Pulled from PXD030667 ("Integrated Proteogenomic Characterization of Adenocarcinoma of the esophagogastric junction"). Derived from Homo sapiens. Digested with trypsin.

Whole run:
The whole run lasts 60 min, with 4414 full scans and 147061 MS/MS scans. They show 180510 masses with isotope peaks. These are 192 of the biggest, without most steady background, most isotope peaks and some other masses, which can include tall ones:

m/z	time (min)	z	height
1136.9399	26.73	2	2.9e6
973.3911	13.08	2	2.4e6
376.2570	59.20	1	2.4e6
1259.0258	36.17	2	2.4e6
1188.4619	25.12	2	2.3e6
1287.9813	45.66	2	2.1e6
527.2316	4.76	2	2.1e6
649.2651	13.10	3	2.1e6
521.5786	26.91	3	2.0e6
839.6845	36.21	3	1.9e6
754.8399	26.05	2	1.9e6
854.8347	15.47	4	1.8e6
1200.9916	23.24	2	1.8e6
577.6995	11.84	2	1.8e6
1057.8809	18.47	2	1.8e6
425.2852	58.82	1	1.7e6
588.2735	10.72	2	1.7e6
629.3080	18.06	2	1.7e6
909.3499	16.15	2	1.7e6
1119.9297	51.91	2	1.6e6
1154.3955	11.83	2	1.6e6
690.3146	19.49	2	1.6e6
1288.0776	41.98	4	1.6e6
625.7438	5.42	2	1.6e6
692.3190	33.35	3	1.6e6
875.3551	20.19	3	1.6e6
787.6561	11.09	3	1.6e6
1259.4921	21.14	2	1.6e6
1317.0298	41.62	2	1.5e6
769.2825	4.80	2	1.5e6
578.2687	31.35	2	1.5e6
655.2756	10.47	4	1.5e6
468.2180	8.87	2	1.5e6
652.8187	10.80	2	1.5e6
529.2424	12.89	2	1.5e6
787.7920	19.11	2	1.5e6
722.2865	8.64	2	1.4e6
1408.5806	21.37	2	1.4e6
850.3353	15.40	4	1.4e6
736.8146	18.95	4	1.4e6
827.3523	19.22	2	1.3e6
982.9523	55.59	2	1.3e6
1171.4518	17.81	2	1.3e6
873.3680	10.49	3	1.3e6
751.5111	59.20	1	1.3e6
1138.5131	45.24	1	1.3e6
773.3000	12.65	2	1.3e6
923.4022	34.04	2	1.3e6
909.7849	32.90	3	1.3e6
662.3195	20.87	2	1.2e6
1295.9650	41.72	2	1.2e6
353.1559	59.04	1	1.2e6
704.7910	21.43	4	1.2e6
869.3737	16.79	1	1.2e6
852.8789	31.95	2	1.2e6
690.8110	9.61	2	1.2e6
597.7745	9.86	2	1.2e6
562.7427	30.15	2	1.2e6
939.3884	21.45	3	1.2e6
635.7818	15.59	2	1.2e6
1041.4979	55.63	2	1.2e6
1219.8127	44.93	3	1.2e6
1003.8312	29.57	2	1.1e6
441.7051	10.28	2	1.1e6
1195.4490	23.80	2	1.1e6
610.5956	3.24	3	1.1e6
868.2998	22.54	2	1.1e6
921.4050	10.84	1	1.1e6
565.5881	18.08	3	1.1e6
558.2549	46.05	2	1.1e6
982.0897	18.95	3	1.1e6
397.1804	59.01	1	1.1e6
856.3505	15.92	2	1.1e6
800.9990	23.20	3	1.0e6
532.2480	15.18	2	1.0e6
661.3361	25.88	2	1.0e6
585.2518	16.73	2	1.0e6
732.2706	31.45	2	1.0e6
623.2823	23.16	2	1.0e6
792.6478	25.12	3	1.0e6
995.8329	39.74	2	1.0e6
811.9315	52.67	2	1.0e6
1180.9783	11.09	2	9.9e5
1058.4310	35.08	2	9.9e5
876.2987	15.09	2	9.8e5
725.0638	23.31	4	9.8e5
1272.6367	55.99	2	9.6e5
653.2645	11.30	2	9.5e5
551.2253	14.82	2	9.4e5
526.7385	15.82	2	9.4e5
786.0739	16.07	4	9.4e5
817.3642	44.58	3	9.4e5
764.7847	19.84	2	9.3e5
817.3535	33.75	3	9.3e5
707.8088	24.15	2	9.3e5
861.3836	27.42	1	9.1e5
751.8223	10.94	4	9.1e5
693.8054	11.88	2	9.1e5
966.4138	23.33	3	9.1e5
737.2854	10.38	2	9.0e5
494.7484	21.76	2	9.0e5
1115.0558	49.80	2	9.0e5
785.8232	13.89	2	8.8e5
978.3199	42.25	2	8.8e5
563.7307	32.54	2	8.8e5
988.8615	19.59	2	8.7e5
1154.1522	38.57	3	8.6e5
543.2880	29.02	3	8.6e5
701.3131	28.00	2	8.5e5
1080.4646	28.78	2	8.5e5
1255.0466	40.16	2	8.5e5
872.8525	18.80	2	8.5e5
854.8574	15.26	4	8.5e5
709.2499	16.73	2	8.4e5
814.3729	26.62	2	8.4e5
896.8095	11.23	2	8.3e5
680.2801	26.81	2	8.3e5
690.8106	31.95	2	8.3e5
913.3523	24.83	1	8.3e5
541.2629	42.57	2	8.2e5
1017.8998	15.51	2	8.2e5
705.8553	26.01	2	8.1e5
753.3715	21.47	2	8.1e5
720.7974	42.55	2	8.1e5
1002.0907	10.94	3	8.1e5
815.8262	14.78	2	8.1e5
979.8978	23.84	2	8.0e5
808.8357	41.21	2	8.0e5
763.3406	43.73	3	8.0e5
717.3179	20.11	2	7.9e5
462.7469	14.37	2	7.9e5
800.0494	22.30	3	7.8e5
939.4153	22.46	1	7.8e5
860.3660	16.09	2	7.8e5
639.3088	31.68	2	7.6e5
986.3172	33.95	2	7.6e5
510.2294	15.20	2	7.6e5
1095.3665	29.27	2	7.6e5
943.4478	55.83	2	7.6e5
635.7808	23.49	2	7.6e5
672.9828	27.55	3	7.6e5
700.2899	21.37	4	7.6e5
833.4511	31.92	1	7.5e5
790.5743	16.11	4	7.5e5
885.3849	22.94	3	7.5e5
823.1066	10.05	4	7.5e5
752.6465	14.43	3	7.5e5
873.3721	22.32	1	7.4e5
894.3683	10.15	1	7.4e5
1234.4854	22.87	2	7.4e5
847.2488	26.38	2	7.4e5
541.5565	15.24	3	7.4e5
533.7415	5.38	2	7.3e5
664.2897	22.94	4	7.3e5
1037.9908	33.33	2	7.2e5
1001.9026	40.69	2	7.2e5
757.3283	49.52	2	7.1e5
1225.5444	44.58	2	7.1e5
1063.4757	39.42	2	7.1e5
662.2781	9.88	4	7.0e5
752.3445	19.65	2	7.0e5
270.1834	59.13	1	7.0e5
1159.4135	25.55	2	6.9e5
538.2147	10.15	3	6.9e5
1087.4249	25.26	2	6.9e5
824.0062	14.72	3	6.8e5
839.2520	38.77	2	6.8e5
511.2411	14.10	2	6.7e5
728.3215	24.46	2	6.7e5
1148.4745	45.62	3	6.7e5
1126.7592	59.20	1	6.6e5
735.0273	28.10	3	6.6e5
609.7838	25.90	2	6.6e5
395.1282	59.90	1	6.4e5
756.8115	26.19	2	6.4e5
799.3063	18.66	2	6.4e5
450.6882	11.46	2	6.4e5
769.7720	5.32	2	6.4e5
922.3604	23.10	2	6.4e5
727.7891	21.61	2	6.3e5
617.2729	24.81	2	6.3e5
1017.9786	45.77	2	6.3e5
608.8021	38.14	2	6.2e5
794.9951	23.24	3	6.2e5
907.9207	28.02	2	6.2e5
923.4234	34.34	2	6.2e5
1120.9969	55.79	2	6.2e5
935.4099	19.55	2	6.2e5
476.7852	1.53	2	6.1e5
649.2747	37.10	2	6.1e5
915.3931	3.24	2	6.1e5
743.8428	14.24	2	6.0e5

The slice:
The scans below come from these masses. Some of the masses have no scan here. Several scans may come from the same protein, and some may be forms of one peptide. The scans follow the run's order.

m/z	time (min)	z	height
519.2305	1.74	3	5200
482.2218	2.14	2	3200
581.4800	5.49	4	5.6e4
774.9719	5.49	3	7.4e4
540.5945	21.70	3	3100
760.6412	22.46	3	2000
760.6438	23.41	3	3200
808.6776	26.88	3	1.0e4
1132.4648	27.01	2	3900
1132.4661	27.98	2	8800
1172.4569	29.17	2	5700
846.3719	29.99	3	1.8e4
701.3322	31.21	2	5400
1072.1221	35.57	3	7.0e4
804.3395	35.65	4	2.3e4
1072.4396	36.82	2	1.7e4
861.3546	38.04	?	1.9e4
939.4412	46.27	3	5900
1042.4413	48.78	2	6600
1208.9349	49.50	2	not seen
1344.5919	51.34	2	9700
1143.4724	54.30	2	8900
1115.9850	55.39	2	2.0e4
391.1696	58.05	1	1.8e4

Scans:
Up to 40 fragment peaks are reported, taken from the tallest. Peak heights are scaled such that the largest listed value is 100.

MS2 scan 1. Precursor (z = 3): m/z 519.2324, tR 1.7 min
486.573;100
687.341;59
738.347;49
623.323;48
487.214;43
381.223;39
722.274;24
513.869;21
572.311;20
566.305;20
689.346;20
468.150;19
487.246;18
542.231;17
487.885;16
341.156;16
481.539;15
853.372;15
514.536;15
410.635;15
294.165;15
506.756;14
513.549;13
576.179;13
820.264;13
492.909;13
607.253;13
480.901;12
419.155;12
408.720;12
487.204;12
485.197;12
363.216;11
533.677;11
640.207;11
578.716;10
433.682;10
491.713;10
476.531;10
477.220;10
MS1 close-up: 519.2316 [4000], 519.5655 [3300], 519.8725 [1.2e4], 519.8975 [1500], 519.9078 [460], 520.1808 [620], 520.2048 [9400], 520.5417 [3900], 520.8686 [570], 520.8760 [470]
Ranked matches:
#1 RDS[+79.9663]SGGTKDGDRPK	65%
#2 RDSS[+79.9663]GGTKDGDRPK	25%
Positional isomers that this scan does not fully resolve.
Source protein: 5'-AMP-activated protein kinase subunit beta-1 (PRKAB1, Q9Y478)
Interpreted peaks for the first candidate:
  341.156 b(3)-H3PO4
  486.573 p-H3PO4+++
  506.756 y(10)-H2O++
  513.549 p-NH3+++
  542.231 b(6)-H3PO4
  572.311 y(5)
  578.716 b(11)++
  640.207 b(6)
  687.341 y(6)

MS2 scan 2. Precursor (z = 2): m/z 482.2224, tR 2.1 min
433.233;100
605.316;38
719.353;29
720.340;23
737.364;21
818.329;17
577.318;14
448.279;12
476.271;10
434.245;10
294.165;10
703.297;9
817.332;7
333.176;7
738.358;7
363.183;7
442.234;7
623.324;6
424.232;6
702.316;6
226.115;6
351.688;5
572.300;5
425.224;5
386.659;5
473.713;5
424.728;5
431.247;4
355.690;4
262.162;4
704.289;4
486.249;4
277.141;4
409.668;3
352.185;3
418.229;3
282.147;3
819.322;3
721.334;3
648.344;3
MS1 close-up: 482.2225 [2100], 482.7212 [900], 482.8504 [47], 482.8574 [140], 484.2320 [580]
Ranked matches:
#1 RHS[+79.9663]LENK	99%
Source protein: Isoform 4 of Citron Rho-interacting kinase (CIT, O14578-4)
Interpreted peaks:
  277.141 b(2)-NH3
  294.165 b(2)
  363.183 b(3)-H3PO4
  433.233 p-H3PO4++
  473.713 p-NH3++
  476.271 b(4)-H3PO4
  486.249 y(4)-NH3
  572.300 y(5)-H3PO4
  605.316 b(5)-H3PO4
  703.297 b(5)
  719.353 b(6)-H3PO4
  817.332 b(6)

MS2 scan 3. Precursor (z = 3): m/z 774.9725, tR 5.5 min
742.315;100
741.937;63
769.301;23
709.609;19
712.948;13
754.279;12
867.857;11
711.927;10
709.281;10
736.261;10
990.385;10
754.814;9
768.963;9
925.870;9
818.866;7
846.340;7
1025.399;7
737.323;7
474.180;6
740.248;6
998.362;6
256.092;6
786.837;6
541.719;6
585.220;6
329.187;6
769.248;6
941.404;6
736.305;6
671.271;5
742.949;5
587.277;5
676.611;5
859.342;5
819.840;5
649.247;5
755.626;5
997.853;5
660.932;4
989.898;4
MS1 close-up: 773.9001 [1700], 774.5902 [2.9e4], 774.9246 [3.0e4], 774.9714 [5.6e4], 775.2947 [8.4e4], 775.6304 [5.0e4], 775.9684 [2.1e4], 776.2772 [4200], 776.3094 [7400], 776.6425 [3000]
Ranked matches:
#1 GESAEDKEHEEGRDS[+79.9663]EEGPR	99%
Source protein: Hepatoma-derived growth factor-related protein 2 (HDGFL2, Q7Z4V5)
Interpreted peaks:
  256.092 b(3)-H2O
  329.187 y(3)
  474.180 b(5)
  541.719 y(9)++
  587.277 y(5)
  712.948 y(18)+++
  736.261 y(6)-H2O
  742.315 p-H3PO4+++
  754.279 y(6)
  754.814 y(13)-H3PO4++
  768.963 p-H2O+++
  769.301 p-NH3+++
  818.866 y(14)-H3PO4++
  819.840 b(15)-H3PO4++
  846.340 b(8)
  859.342 y(14)-NH3++
  867.857 y(14)++
  989.898 y(16)++
  997.853 b(17)++
  998.362 b(17)++ isotope
  1025.399 y(8)

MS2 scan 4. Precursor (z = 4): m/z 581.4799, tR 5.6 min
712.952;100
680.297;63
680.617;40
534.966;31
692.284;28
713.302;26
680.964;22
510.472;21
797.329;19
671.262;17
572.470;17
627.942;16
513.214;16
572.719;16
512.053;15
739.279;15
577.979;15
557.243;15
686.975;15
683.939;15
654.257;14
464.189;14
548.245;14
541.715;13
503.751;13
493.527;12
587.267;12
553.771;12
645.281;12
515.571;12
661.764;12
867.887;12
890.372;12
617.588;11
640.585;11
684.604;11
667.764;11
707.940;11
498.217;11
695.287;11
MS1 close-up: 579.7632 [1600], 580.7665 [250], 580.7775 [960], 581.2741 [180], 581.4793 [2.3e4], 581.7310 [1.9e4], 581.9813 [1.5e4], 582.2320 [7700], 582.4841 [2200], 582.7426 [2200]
Same neutral mass as scan 3, in a different charge state and at about the same time. Shared peaks include that scan's y(5), y(9)++ and y(18)+++.
Ranked matches:
#1 GESAEDKEHEEGRDS[+79.9663]EEGPR	85%
#2 anything else	15%
Source protein: Hepatoma-derived growth factor-related protein 2 (HDGFL2, Q7Z4V5)
Interpreted peaks:
  513.214 y(8)++
  534.966 y(18)++++
  541.715 y(9)++
  557.243 y(10)-H3PO4++
  587.267 y(5)
  661.764 y(11)-H2O++
  683.939 y(17)+++
  712.952 y(18)+++
  739.279 y(12)++

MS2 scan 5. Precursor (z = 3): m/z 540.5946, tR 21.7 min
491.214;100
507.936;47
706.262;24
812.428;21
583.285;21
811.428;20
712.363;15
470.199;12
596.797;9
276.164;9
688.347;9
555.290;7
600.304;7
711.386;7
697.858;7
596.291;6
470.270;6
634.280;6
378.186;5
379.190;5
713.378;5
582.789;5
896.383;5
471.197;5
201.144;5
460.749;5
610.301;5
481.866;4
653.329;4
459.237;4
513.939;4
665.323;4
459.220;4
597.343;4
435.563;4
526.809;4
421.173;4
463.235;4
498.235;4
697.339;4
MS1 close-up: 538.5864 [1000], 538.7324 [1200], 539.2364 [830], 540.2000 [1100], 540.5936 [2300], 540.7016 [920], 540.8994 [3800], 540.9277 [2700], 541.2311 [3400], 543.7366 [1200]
Ranked matches:
#1 RDES[+79.9663]LKVDEHLAK	99%
Source protein: Annexin A3 (ANXA3, P12429)
Interpreted peaks:
  463.235 b(8)-H3PO4++
  470.199 b(4)-H3PO4
  470.270 y(8)++
  507.936 p-H3PO4+++
  526.809 y(9)++
  583.285 b(5)-H3PO4
  596.291 b(10)-H3PO4++
  597.343 y(5)
  610.301 y(10)++
  688.347 b(12)-H3PO4++
  711.386 b(6)-H3PO4
  712.363 y(6)
  811.428 y(7)

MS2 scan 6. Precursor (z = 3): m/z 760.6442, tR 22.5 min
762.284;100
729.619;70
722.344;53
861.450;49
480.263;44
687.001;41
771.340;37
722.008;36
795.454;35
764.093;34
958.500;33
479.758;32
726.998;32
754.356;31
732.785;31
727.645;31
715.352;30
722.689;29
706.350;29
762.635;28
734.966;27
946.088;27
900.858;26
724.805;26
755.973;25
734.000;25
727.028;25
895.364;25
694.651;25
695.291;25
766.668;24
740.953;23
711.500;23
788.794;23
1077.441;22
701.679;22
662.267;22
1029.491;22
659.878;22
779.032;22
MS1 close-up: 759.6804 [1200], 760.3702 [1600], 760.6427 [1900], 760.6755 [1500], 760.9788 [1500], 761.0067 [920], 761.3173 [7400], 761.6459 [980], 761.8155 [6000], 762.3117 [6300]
Ranked matches:
#1 [+42.0106]-M[+15.9949]DHTEGS[+79.9663]PAEEPPAHAPSPGK	35%
#2 [+42.0106]-M[+15.9949]DHT[+79.9663]EGSPAEEPPAHAPSPGK	15%
#3 anything else	50%
Positional isomers that this scan does not fully resolve.
Source protein: Recombining binding protein suppressor of hairless (RBPJ, Q06330), if the peptide is right
Interpreted peaks for the first candidate:
  479.758 y(10)++
  861.450 y(9)
  958.500 y(10)

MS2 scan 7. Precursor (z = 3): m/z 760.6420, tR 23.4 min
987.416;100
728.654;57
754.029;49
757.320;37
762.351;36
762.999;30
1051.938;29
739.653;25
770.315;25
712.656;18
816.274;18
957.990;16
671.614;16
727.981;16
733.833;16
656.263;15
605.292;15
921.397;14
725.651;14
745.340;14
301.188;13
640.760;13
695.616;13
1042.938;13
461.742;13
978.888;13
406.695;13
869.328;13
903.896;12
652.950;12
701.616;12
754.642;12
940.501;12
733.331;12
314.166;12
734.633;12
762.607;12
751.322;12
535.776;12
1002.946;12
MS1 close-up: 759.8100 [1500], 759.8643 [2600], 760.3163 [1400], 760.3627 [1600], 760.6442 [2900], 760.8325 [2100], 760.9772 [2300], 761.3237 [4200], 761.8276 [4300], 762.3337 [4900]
Ranked matches:
#1 [+42.0106]-M[+15.9949]DHTEGSPAEEPPAHAPS[+79.9663]PGK	60%
#2 anything else	40%
Source protein: Recombining binding protein suppressor of hairless (RBPJ, Q06330), if the peptide is right
Interpreted peaks:
  301.188 y(3)
  727.981 p-H3PO4+++
  754.642 p-H2O+++
  816.274 b(7)
  940.501 y(10)-H3PO4

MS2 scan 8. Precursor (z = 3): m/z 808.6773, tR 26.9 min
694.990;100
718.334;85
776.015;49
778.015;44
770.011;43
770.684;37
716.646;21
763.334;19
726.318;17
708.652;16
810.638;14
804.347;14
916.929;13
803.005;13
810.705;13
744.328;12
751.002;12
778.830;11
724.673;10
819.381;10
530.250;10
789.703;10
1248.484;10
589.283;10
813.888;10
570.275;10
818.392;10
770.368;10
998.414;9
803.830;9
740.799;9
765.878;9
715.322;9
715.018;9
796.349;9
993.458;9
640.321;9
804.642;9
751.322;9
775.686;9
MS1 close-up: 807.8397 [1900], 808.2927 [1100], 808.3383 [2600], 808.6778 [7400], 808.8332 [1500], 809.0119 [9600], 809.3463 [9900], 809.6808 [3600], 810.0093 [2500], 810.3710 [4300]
Ranked matches: no reliable match

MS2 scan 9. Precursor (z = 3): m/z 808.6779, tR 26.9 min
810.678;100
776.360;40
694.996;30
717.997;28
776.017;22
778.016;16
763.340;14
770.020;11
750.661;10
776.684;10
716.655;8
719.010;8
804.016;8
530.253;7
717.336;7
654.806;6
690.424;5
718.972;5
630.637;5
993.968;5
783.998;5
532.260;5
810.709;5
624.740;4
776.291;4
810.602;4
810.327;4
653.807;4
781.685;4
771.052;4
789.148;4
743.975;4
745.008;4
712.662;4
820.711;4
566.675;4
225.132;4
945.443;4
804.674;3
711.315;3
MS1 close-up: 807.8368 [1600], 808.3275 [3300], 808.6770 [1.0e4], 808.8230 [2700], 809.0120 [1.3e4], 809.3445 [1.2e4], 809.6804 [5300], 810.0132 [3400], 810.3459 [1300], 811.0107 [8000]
Ranked matches:
#1 SSS[+79.9663]PPGPYHQEPYVC[+57.0215]KPEER	20%
#2 S[+79.9663]SSPPGPYHQEPYVC[+57.0215]KPEER	10%
#3 SS[+79.9663]SPPGPYHQEPYVC[+57.0215]KPEER	5%
#4 anything else	65%
Positional isomers that this scan does not fully resolve.
Source protein: 5'-AMP-activated protein kinase subunit beta-1 (PRKAB1, Q9Y478), if the peptide is right
Interpreted peaks for the first candidate:
  530.253 y(4)
  653.807 y(10)++
  694.996 y(17)+++
  750.661 y(18)+++
  776.017 p-H3PO4+++

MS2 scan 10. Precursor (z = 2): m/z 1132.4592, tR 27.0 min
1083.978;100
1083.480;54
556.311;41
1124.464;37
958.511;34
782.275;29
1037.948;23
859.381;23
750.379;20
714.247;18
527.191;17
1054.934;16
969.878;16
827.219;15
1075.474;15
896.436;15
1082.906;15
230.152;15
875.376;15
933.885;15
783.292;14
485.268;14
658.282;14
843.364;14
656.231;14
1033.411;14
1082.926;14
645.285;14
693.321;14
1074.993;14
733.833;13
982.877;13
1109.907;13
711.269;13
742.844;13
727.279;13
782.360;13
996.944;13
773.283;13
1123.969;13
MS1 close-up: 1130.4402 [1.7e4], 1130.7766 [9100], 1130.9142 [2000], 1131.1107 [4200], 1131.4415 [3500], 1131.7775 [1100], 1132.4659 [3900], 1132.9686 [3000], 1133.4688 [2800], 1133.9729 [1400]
Ranked matches:
#1 [+42.0106]-MDHTEGS[+79.9663]PAEEPPAHAPSPGK	90%
Source protein: Recombining binding protein suppressor of hairless (RBPJ, Q06330)
Interpreted peaks:
  485.268 y(5)
  527.191 b(4)
  556.311 y(6)
  656.231 b(5)
  782.275 b(7)-H3PO4
  958.511 y(10)
  996.944 y(20)-H3PO4++
  1083.480 p-H3PO4++
  1083.978 p-H3PO4++ isotope
  1123.969 p-NH3++

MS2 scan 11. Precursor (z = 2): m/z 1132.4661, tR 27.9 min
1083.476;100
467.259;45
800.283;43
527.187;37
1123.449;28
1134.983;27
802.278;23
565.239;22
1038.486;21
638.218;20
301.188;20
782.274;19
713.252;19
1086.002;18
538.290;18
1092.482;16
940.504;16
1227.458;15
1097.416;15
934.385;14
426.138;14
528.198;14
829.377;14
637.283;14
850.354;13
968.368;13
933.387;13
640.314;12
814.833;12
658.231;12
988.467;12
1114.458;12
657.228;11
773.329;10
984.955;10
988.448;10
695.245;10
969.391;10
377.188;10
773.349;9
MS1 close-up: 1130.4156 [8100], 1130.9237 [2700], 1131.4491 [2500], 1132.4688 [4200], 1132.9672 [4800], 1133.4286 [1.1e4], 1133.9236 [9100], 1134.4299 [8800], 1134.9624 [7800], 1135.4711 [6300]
Ranked matches:
#1 [+42.0106]-MDHTEGSPAEEPPAHAPS[+79.9663]PGK	99%
Source protein: Recombining binding protein suppressor of hairless (RBPJ, Q06330)
Interpreted peaks:
  301.188 y(3)
  426.138 b(3)
  467.259 y(5)-H3PO4
  527.187 b(4)
  538.290 y(6)-H3PO4
  565.239 y(5)
  638.218 b(5)-H2O
  695.245 b(6)-H2O
  713.252 b(6)
  773.329 y(7)
  782.274 b(7)-H2O
  800.283 b(7)
  814.833 b(15)++
  850.354 b(16)++
  933.387 b(18)-H3PO4++
  940.504 y(10)-H3PO4
  968.368 b(9)
  988.448 y(19)++
  1038.486 y(10)
  1083.476 p-H3PO4++
  1097.416 b(10)
  1123.449 p-H2O++

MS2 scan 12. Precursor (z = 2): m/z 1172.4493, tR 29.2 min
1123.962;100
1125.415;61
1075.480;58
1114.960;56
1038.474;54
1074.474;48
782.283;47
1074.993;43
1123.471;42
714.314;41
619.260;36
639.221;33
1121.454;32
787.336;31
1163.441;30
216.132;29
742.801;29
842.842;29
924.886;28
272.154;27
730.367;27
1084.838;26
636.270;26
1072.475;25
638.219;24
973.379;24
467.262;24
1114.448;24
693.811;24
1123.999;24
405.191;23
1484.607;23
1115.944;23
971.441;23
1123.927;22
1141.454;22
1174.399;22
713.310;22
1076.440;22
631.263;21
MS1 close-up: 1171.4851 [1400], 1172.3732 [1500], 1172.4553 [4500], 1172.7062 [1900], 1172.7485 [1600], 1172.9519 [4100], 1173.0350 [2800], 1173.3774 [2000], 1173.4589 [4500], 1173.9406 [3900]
Ranked matches:
#1 [+42.0106]-MDHTEGS[+79.9663]PAEEPPAHAPS[+79.9663]PGK	55%
#2 [+42.0106]-MDHT[+79.9663]EGSPAEEPPAHAPS[+79.9663]PGK	35%
Positional isomers that this scan does not fully resolve.
Source protein: Recombining binding protein suppressor of hairless (RBPJ, Q06330)
Interpreted peaks for the first candidate:
  467.262 y(5)-H3PO4
  619.260 y(6)-NH3
  636.270 y(6)
  638.219 b(5)-H2O
  782.283 b(7)-H3PO4
  973.379 b(18)-H3PO4++
  1038.474 y(10)
  1123.471 p-H3PO4++
  1163.441 p-H2O++

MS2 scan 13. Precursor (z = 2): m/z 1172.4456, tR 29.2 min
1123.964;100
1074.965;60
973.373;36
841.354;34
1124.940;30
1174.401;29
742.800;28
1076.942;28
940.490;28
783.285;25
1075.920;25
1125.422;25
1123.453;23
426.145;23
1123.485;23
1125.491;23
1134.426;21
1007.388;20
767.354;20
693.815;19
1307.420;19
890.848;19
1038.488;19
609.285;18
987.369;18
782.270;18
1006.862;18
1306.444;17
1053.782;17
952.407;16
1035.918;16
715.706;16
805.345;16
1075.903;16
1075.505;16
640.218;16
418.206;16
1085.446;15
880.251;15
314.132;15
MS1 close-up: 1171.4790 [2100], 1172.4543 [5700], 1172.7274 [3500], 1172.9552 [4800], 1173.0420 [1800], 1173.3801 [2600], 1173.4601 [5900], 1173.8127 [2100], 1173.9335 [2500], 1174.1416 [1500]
Compared with scan 11, the neutral mass is about 79.96 Da heavier. Shared peaks include that scan's b(3) and y(10). Moved by the same mass: that scan's b(7) to 880.251.
Ranked matches:
#1 [+42.0106]-MDHTEGS[+79.9663]PAEEPPAHAPS[+79.9663]PGK	65%
#2 [+42.0106]-MDHT[+79.9663]EGSPAEEPPAHAPS[+79.9663]PGK	20%
Positional isomers that this scan does not fully resolve.
Source protein: Recombining binding protein suppressor of hairless (RBPJ, Q06330)
Interpreted peaks for the first candidate:
  426.145 b(3)
  767.354 y(15)-H3PO4++
  782.270 b(7)-H3PO4
  841.354 b(16)-H3PO4++
  880.251 b(7)
  940.490 y(10)-H3PO4
  973.373 b(18)-H3PO4++
  1038.488 y(10)
  1076.942 y(20)-H2O++
  1123.453 p-H3PO4++
  1306.444 b(11)

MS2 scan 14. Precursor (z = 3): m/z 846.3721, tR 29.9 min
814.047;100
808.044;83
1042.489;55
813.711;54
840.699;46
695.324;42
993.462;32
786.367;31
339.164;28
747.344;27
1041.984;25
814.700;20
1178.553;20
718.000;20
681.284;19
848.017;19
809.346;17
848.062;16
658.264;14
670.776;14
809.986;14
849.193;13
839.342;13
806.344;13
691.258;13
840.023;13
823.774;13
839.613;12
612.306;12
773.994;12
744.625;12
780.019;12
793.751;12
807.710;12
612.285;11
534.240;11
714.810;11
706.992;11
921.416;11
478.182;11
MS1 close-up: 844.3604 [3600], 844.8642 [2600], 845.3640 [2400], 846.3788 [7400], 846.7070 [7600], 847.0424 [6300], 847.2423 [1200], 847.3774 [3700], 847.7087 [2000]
Ranked matches:
#1 LSSS[+79.9663]PPGPYHQEPYVC[+57.0215]KPEER	30%
#2 LS[+79.9663]SSPPGPYHQEPYVC[+57.0215]KPEER	10%
#3 LSS[+79.9663]SPPGPYHQEPYVC[+57.0215]KPEER	10%
#4 anything else	50%
Positional isomers that this scan does not fully resolve.
Source protein: 5'-AMP-activated protein kinase subunit beta-1 (PRKAB1, Q9Y478), if the peptide is right
Interpreted peaks for the first candidate:
  786.367 y(12)++
  813.711 p-H3PO4+++
  814.047 p-H3PO4+++ isotope
  840.699 p-NH3+++
  993.462 y(16)++
  1041.984 y(17)++
  1042.489 y(17)++ isotope

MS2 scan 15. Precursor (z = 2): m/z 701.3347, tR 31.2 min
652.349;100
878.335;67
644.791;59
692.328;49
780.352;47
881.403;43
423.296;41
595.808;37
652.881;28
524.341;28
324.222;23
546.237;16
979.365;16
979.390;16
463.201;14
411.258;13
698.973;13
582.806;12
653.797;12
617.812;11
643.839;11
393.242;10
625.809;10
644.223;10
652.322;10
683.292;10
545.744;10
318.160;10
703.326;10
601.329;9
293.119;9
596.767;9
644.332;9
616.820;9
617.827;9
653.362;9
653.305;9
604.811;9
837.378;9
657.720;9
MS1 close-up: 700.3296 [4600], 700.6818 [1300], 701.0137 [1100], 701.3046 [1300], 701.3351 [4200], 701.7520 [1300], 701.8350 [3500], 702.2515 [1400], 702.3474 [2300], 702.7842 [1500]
Ranked matches:
#1 LPLVTPHT[+79.9663]QC[+57.0215]R	99%
Source protein: 26S proteasome regulatory subunit 4 (PSMC1, P62191)
Interpreted peaks:
  324.222 b(3)
  411.258 internal PLVT
  423.296 b(4)
  463.201 y(3)
  524.341 b(5)
  546.237 y(4)-H3PO4
  595.808 y(10)-H3PO4++
  644.223 y(4)
  644.791 y(10)++
  652.349 p-H3PO4++
  683.292 y(5)-H3PO4
  692.328 p-H2O++
  780.352 y(6)-H3PO4
  878.335 y(6)
  881.403 y(7)-H3PO4
  979.390 y(7)

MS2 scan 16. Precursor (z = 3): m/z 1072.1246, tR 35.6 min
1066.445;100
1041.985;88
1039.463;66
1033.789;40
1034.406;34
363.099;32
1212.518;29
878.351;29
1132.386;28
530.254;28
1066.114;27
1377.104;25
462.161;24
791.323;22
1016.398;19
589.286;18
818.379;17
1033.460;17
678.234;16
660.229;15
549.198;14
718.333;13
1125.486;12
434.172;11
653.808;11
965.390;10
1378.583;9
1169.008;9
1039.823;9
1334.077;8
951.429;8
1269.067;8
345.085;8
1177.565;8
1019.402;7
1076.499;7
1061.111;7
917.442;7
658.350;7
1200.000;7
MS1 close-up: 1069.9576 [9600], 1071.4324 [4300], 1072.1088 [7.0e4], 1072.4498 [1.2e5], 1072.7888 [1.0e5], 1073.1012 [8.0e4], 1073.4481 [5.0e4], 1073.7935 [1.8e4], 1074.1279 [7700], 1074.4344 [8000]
Ranked matches:
#1 C[+57.0215]SDVSELSSS[+79.9663]PPGPYHQEPYVC[+57.0215]KPEER	98%
Source protein: 5'-AMP-activated protein kinase subunit beta-1 (PRKAB1, Q9Y478)
Interpreted peaks:
  345.085 b(3)-H2O
  363.099 b(3)
  434.172 a(4)
  462.161 b(4)
  530.254 y(4)
  549.198 b(5)
  589.286 y(9)++
  653.808 y(10)++
  658.350 y(5)
  660.229 b(6)-H2O
  678.234 b(6)
  791.323 b(7)
  818.379 y(6)
  878.351 b(8)
  917.442 y(7)
  951.429 y(24)+++
  965.390 b(9)
  1019.402 b(18)++
  1033.460 y(17)-NH3++
  1034.406 b(10)-H3PO4
  1039.463 p-H3PO4+++
  1041.985 y(17)++
  1066.114 p-H2O+++
  1066.445 p-NH3+++
  1076.499 y(18)-H3PO4++
  1125.486 y(18)++
  1132.386 b(10)
  1169.008 y(19)++
  1177.565 y(9)
  1212.518 y(20)++
  1269.067 y(21)++
  1377.104 y(23)++

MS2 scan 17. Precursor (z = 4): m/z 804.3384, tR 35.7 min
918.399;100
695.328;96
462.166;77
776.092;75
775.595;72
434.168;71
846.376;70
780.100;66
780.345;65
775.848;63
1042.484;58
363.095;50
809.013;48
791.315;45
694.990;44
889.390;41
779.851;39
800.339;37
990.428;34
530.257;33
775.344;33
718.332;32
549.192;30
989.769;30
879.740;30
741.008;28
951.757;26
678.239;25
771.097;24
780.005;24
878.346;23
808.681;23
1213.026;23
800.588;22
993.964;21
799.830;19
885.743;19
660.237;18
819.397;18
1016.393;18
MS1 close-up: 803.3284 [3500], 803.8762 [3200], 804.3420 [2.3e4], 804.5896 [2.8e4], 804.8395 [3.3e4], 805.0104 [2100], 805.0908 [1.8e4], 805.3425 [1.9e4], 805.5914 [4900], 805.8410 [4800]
The same neutral mass as scan 16, at another charge and at about the same time. Recurring here: scan 16's b(3), b(4), b(5), b(6), b(7), b(8) and y(4).
Ranked matches:
#1 C[+57.0215]SDVSELSSS[+79.9663]PPGPYHQEPYVC[+57.0215]KPEER	60%
#2 C[+57.0215]SDVSELSS[+79.9663]SPPGPYHQEPYVC[+57.0215]KPEER	15%
#3 C[+57.0215]SDVSELSSSPPGPYHQEPY[+79.9663]VC[+57.0215]KPEER	5%
#4 anything else	20%
Positional isomers that this scan does not fully resolve.
Source protein: 5'-AMP-activated protein kinase subunit beta-1 (PRKAB1, Q9Y478), if the peptide is right
Interpreted peaks for the first candidate:
  363.095 b(3)
  434.168 a(4)
  462.166 b(4)
  530.257 y(4)
  549.192 b(5)
  660.237 b(6)-H2O
  678.239 b(6)
  694.990 y(17)+++
  695.328 y(17)+++ isotope
  779.851 p-H3PO4++++
  780.100 p-H3PO4++++ isotope
  780.345 p-H3PO4++++ 2nd isotope
  791.315 b(7)
  799.830 p-H2O++++
  808.681 y(20)+++
  809.013 y(20)+++ isotope
  846.376 y(21)+++
  878.346 b(8)
  889.390 y(22)+++
  918.399 y(23)+++
  989.769 y(25)+++

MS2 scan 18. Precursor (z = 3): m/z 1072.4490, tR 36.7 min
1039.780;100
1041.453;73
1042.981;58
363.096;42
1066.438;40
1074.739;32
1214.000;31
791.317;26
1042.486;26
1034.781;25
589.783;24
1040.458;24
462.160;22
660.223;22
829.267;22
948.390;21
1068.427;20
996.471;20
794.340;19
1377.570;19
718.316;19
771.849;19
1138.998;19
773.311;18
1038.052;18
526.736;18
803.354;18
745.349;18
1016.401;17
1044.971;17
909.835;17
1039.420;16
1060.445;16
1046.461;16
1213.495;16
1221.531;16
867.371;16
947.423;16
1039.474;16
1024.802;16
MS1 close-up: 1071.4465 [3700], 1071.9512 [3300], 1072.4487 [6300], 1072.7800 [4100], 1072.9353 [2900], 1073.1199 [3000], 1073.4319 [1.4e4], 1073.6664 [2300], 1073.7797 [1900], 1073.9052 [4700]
Ranked matches: unassigned

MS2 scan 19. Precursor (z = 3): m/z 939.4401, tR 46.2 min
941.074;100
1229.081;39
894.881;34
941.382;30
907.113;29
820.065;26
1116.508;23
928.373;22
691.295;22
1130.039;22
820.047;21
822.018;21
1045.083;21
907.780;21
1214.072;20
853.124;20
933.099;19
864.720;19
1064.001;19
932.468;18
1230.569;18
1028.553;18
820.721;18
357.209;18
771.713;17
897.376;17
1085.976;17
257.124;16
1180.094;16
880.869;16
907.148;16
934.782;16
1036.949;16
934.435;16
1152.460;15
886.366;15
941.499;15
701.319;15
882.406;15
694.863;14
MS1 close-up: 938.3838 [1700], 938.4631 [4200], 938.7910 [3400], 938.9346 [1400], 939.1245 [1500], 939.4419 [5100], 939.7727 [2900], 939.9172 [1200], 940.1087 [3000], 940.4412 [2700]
Ranked matches:
#1 KGAAS[+79.9663]PVLQEDHC[+57.0215]DSLPSVLQVEEK	50%
#2 KGAASPVLQEDHC[+57.0215]DS[+79.9663]LPSVLQVEEK	10%
#3 anything else	40%
Positional isomers that this scan does not fully resolve.
Source protein: Junction-mediating and -regulatory protein (JMY, Q8N9B5), if the peptide is right
Interpreted peaks for the first candidate:
  886.366 b(16)-NH3++
  894.881 b(16)++
  932.468 b(9)
  934.435 y(16)-NH3++
  1028.553 y(9)

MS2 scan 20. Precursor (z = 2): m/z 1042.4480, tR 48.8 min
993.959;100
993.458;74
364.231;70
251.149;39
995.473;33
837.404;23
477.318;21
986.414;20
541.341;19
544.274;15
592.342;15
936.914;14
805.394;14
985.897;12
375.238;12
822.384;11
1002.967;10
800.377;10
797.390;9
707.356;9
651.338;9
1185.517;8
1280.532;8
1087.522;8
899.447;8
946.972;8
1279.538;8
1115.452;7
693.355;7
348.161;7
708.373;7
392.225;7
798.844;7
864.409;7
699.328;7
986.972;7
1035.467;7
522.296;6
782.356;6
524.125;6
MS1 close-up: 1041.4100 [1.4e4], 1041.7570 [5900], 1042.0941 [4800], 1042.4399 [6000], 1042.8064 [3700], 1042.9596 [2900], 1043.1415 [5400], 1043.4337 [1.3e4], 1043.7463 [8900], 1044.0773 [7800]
Ranked matches:
#1 IHLLDDDES[+79.9663]EGEEFTVR	99%
Source protein: Recombining binding protein suppressor of hairless (RBPJ, Q06330)
Interpreted peaks:
  251.149 b(2)
  364.231 b(3)
  375.238 y(3)
  477.318 b(4)
  522.296 y(4)
  592.342 b(5)
  651.338 y(5)
  707.356 b(6)
  822.384 b(7)
  837.404 y(7)
  936.914 y(16)-H3PO4++
  985.897 y(16)++
  993.458 p-H3PO4++
  993.959 p-H3PO4++ isotope
  1035.467 y(9)-H3PO4
  1115.452 y(9)-H2O
  1279.538 y(11)-H3PO4
  1280.532 y(11)-H3PO4 isotope

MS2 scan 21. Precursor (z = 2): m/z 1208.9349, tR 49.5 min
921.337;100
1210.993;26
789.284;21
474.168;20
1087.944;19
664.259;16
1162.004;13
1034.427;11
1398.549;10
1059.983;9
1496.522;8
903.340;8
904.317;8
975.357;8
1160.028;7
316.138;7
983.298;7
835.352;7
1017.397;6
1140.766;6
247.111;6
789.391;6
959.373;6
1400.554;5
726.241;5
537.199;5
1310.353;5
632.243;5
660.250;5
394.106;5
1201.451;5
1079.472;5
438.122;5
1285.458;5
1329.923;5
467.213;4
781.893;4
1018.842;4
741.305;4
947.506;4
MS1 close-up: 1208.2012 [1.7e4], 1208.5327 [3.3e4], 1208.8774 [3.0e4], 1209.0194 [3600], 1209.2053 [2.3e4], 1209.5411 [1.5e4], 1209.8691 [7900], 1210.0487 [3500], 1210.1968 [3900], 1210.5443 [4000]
Ranked matches:
#1 EAS[+79.9663]PESEDEEEALPC[+57.0215]TDWEN	50%
#2 EASPES[+79.9663]EDEEEALPC[+57.0215]TDWEN	10%
#3 anything else	40%
Positional isomers that this scan does not fully resolve.
Source protein: Junction-mediating and -regulatory protein (JMY, Q8N9B5), if the peptide is right
Interpreted peaks for the first candidate:
  474.168 internal PC[+57.0215]TD
  660.250 internal PC[+57.0215]TDW
  664.259 y(5)
  789.284 internal PC[+57.0215]TDWE
  903.340 y(7)-H2O
  904.317 y(7)-NH3
  921.337 y(7)
  1017.397 y(8)-NH3
  1034.427 y(8)
  1285.458 b(12)-H3PO4
  1398.549 b(13)-H3PO4
  1496.522 b(13)

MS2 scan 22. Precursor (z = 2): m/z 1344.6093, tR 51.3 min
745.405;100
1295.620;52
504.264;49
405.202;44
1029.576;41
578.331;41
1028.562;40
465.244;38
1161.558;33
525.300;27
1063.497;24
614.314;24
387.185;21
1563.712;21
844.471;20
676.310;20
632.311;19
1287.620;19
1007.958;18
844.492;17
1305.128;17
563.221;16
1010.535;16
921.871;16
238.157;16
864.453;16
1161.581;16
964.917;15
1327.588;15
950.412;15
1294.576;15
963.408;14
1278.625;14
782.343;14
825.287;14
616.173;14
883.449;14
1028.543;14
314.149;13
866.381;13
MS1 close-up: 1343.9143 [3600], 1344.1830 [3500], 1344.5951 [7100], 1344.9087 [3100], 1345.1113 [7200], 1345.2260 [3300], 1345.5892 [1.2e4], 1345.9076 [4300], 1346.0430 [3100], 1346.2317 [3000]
Ranked matches:
#1 GAAS[+79.9663]PVLQEDHC[+57.0215]DSLPSVLQVEEK	90%
Source protein: Junction-mediating and -regulatory protein (JMY, Q8N9B5)
Interpreted peaks:
  387.185 y(3)-H2O
  405.202 y(3)
  465.244 b(6)-H3PO4
  504.264 y(4)
  525.300 internal PSVLQ
  563.221 b(6)
  578.331 b(7)-H3PO4
  614.314 y(5)-H2O
  632.311 y(5)
  676.310 b(7)
  745.405 y(6)
  844.471 y(7)
  963.408 b(18)-H2O++
  1010.535 y(9)-H2O
  1028.562 y(9)
  1063.497 y(18)++
  1161.558 y(20)++
  1295.620 p-H3PO4++

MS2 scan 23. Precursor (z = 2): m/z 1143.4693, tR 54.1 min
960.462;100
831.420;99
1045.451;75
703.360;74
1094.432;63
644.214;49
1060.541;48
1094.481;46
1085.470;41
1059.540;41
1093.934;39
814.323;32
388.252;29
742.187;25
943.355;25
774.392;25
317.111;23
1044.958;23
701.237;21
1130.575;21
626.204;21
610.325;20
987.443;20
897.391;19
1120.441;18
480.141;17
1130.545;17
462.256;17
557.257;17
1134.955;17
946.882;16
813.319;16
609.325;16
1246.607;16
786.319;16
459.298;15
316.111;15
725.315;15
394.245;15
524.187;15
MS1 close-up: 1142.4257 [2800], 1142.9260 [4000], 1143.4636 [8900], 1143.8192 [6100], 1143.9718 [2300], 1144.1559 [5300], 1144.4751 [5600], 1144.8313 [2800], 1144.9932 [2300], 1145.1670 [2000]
Ranked matches:
#1 SNDS[+79.9663]EEGLEDAVEGADEALQK	75%
#2 S[+79.9663]NDSEEGLEDAVEGADEALQK	25%
Positional isomers that this scan does not fully resolve.
Source protein: T-complex protein 11-like protein 1 (TCP11L1, Q9NUJ3)
Interpreted peaks for the first candidate:
  316.111 internal EEG
  317.111 b(3)
  388.252 y(3)
  459.298 y(4)
  644.214 b(6)-H3PO4
  701.237 b(7)-H3PO4
  703.360 y(6)
  742.187 b(6)
  774.392 y(7)
  814.323 b(8)-H3PO4
  831.420 y(8)
  943.355 b(9)-H3PO4
  960.462 y(9)
  1059.540 y(10)
  1060.541 y(10) isotope
  1094.481 p-H3PO4++
  1130.575 y(11)
  1134.955 p-NH3++

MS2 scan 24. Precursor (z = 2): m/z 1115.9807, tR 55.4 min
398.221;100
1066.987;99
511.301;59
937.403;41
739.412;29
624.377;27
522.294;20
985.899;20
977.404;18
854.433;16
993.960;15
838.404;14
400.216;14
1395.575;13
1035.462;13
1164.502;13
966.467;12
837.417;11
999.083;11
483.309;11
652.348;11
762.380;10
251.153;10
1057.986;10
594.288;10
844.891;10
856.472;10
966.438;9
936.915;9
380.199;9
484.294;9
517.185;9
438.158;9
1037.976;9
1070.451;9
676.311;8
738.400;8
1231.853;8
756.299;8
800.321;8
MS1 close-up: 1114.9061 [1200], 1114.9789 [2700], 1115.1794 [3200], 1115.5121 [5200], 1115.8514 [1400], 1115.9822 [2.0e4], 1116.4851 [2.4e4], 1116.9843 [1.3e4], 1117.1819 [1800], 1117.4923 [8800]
Relative to scan 20, this peptide measures about 147.07 Da heavier. The peaks in common include that scan's y(4), y(7) and y(16)++. Shifted by that mass: scan 20's b(2) to 398.221 (b(3) here), b(3) to 511.301 (b(4) here), b(4) to 624.377 (b(5) here), b(5) to 739.412 (b(6) here), b(6) to 854.433 (b(7) here).
Ranked matches:
#1 FIHLLDDDES[+79.9663]EGEEFTVR	98%
Source protein: Recombining binding protein suppressor of hairless (RBPJ, Q06330)
Interpreted peaks:
  398.221 b(3)
  483.309 a(4)
  511.301 b(4)
  522.294 y(4)
  624.377 b(5)
  739.412 b(6)
  762.380 y(6)-H2O
  837.417 y(7)
  854.433 b(7)
  936.915 y(16)-H3PO4++
  966.467 y(8)
  977.404 y(16)-NH3++
  985.899 y(16)++
  1035.462 y(9)-H3PO4
  1066.987 p-H3PO4++
  1164.502 y(10)-H3PO4

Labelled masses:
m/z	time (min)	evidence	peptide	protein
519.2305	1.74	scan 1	RDS[+79.9663]SGGTKDGDRPK (site uncertain)	PRKAB1
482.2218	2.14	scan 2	RHS[+79.9663]LENK	CIT
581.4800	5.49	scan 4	GESAEDKEHEEGRDS[+79.9663]EEGPR	HDGFL2
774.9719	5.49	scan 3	GESAEDKEHEEGRDS[+79.9663]EEGPR	HDGFL2
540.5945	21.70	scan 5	RDES[+79.9663]LKVDEHLAK	ANXA3
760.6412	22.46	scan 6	[+42.0106]-M[+15.9949]DHTEGS[+79.9663]PAEEPPAHAPSPGK (only a guess)	RBPJ, if the peptide is right
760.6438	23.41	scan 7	[+42.0106]-M[+15.9949]DHTEGSPAEEPPAHAPS[+79.9663]PGK (uncertain)	RBPJ, if the peptide is right
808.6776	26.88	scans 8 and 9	SSS[+79.9663]PPGPYHQEPYVC[+57.0215]KPEER (only a guess)	PRKAB1, if the peptide is right
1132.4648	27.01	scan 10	[+42.0106]-MDHTEGS[+79.9663]PAEEPPAHAPSPGK	RBPJ
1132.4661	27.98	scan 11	[+42.0106]-MDHTEGSPAEEPPAHAPS[+79.9663]PGK	RBPJ
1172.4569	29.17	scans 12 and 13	[+42.0106]-MDHTEGS[+79.9663]PAEEPPAHAPS[+79.9663]PGK (site uncertain)	RBPJ
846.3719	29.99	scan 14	LSSS[+79.9663]PPGPYHQEPYVC[+57.0215]KPEER (only a guess)	PRKAB1, if the peptide is right
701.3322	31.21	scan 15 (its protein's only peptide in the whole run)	LPLVTPHT[+79.9663]QC[+57.0215]R	PSMC1 (rests on one peptide)
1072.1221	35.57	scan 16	C[+57.0215]SDVSELSSS[+79.9663]PPGPYHQEPYVC[+57.0215]KPEER	PRKAB1
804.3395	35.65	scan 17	C[+57.0215]SDVSELSSS[+79.9663]PPGPYHQEPYVC[+57.0215]KPEER (uncertain)	PRKAB1, if the peptide is right
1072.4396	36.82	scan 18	no label	-
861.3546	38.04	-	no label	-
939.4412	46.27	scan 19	KGAAS[+79.9663]PVLQEDHC[+57.0215]DSLPSVLQVEEK (uncertain)	JMY, if the peptide is right
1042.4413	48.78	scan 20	IHLLDDDES[+79.9663]EGEEFTVR	RBPJ
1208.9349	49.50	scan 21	EAS[+79.9663]PESEDEEEALPC[+57.0215]TDWEN (uncertain)	JMY, if the peptide is right
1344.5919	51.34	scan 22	GAAS[+79.9663]PVLQEDHC[+57.0215]DSLPSVLQVEEK	JMY
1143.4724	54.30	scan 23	SNDS[+79.9663]EEGLEDAVEGADEALQK (site uncertain)	TCP11L1
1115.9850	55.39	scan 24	FIHLLDDDES[+79.9663]EGEEFTVR	RBPJ
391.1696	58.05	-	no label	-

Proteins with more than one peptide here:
- Scans 1 and 16: 2 peptides of 5'-AMP-activated protein kinase subunit beta-1 (PRKAB1, Q9Y478). These scans cover residues 22-35 and 173-199 of its 270 residues. Scans 9, 14 and 17 may belong here too.
- Scans 10, 11, 12, 13, 20 and 24: 3 peptides of Recombining binding protein suppressor of hairless (RBPJ, Q06330). These scans cover residues 1-21 and 221-238 of its 500 residues. Scans 6 and 7 may belong here too.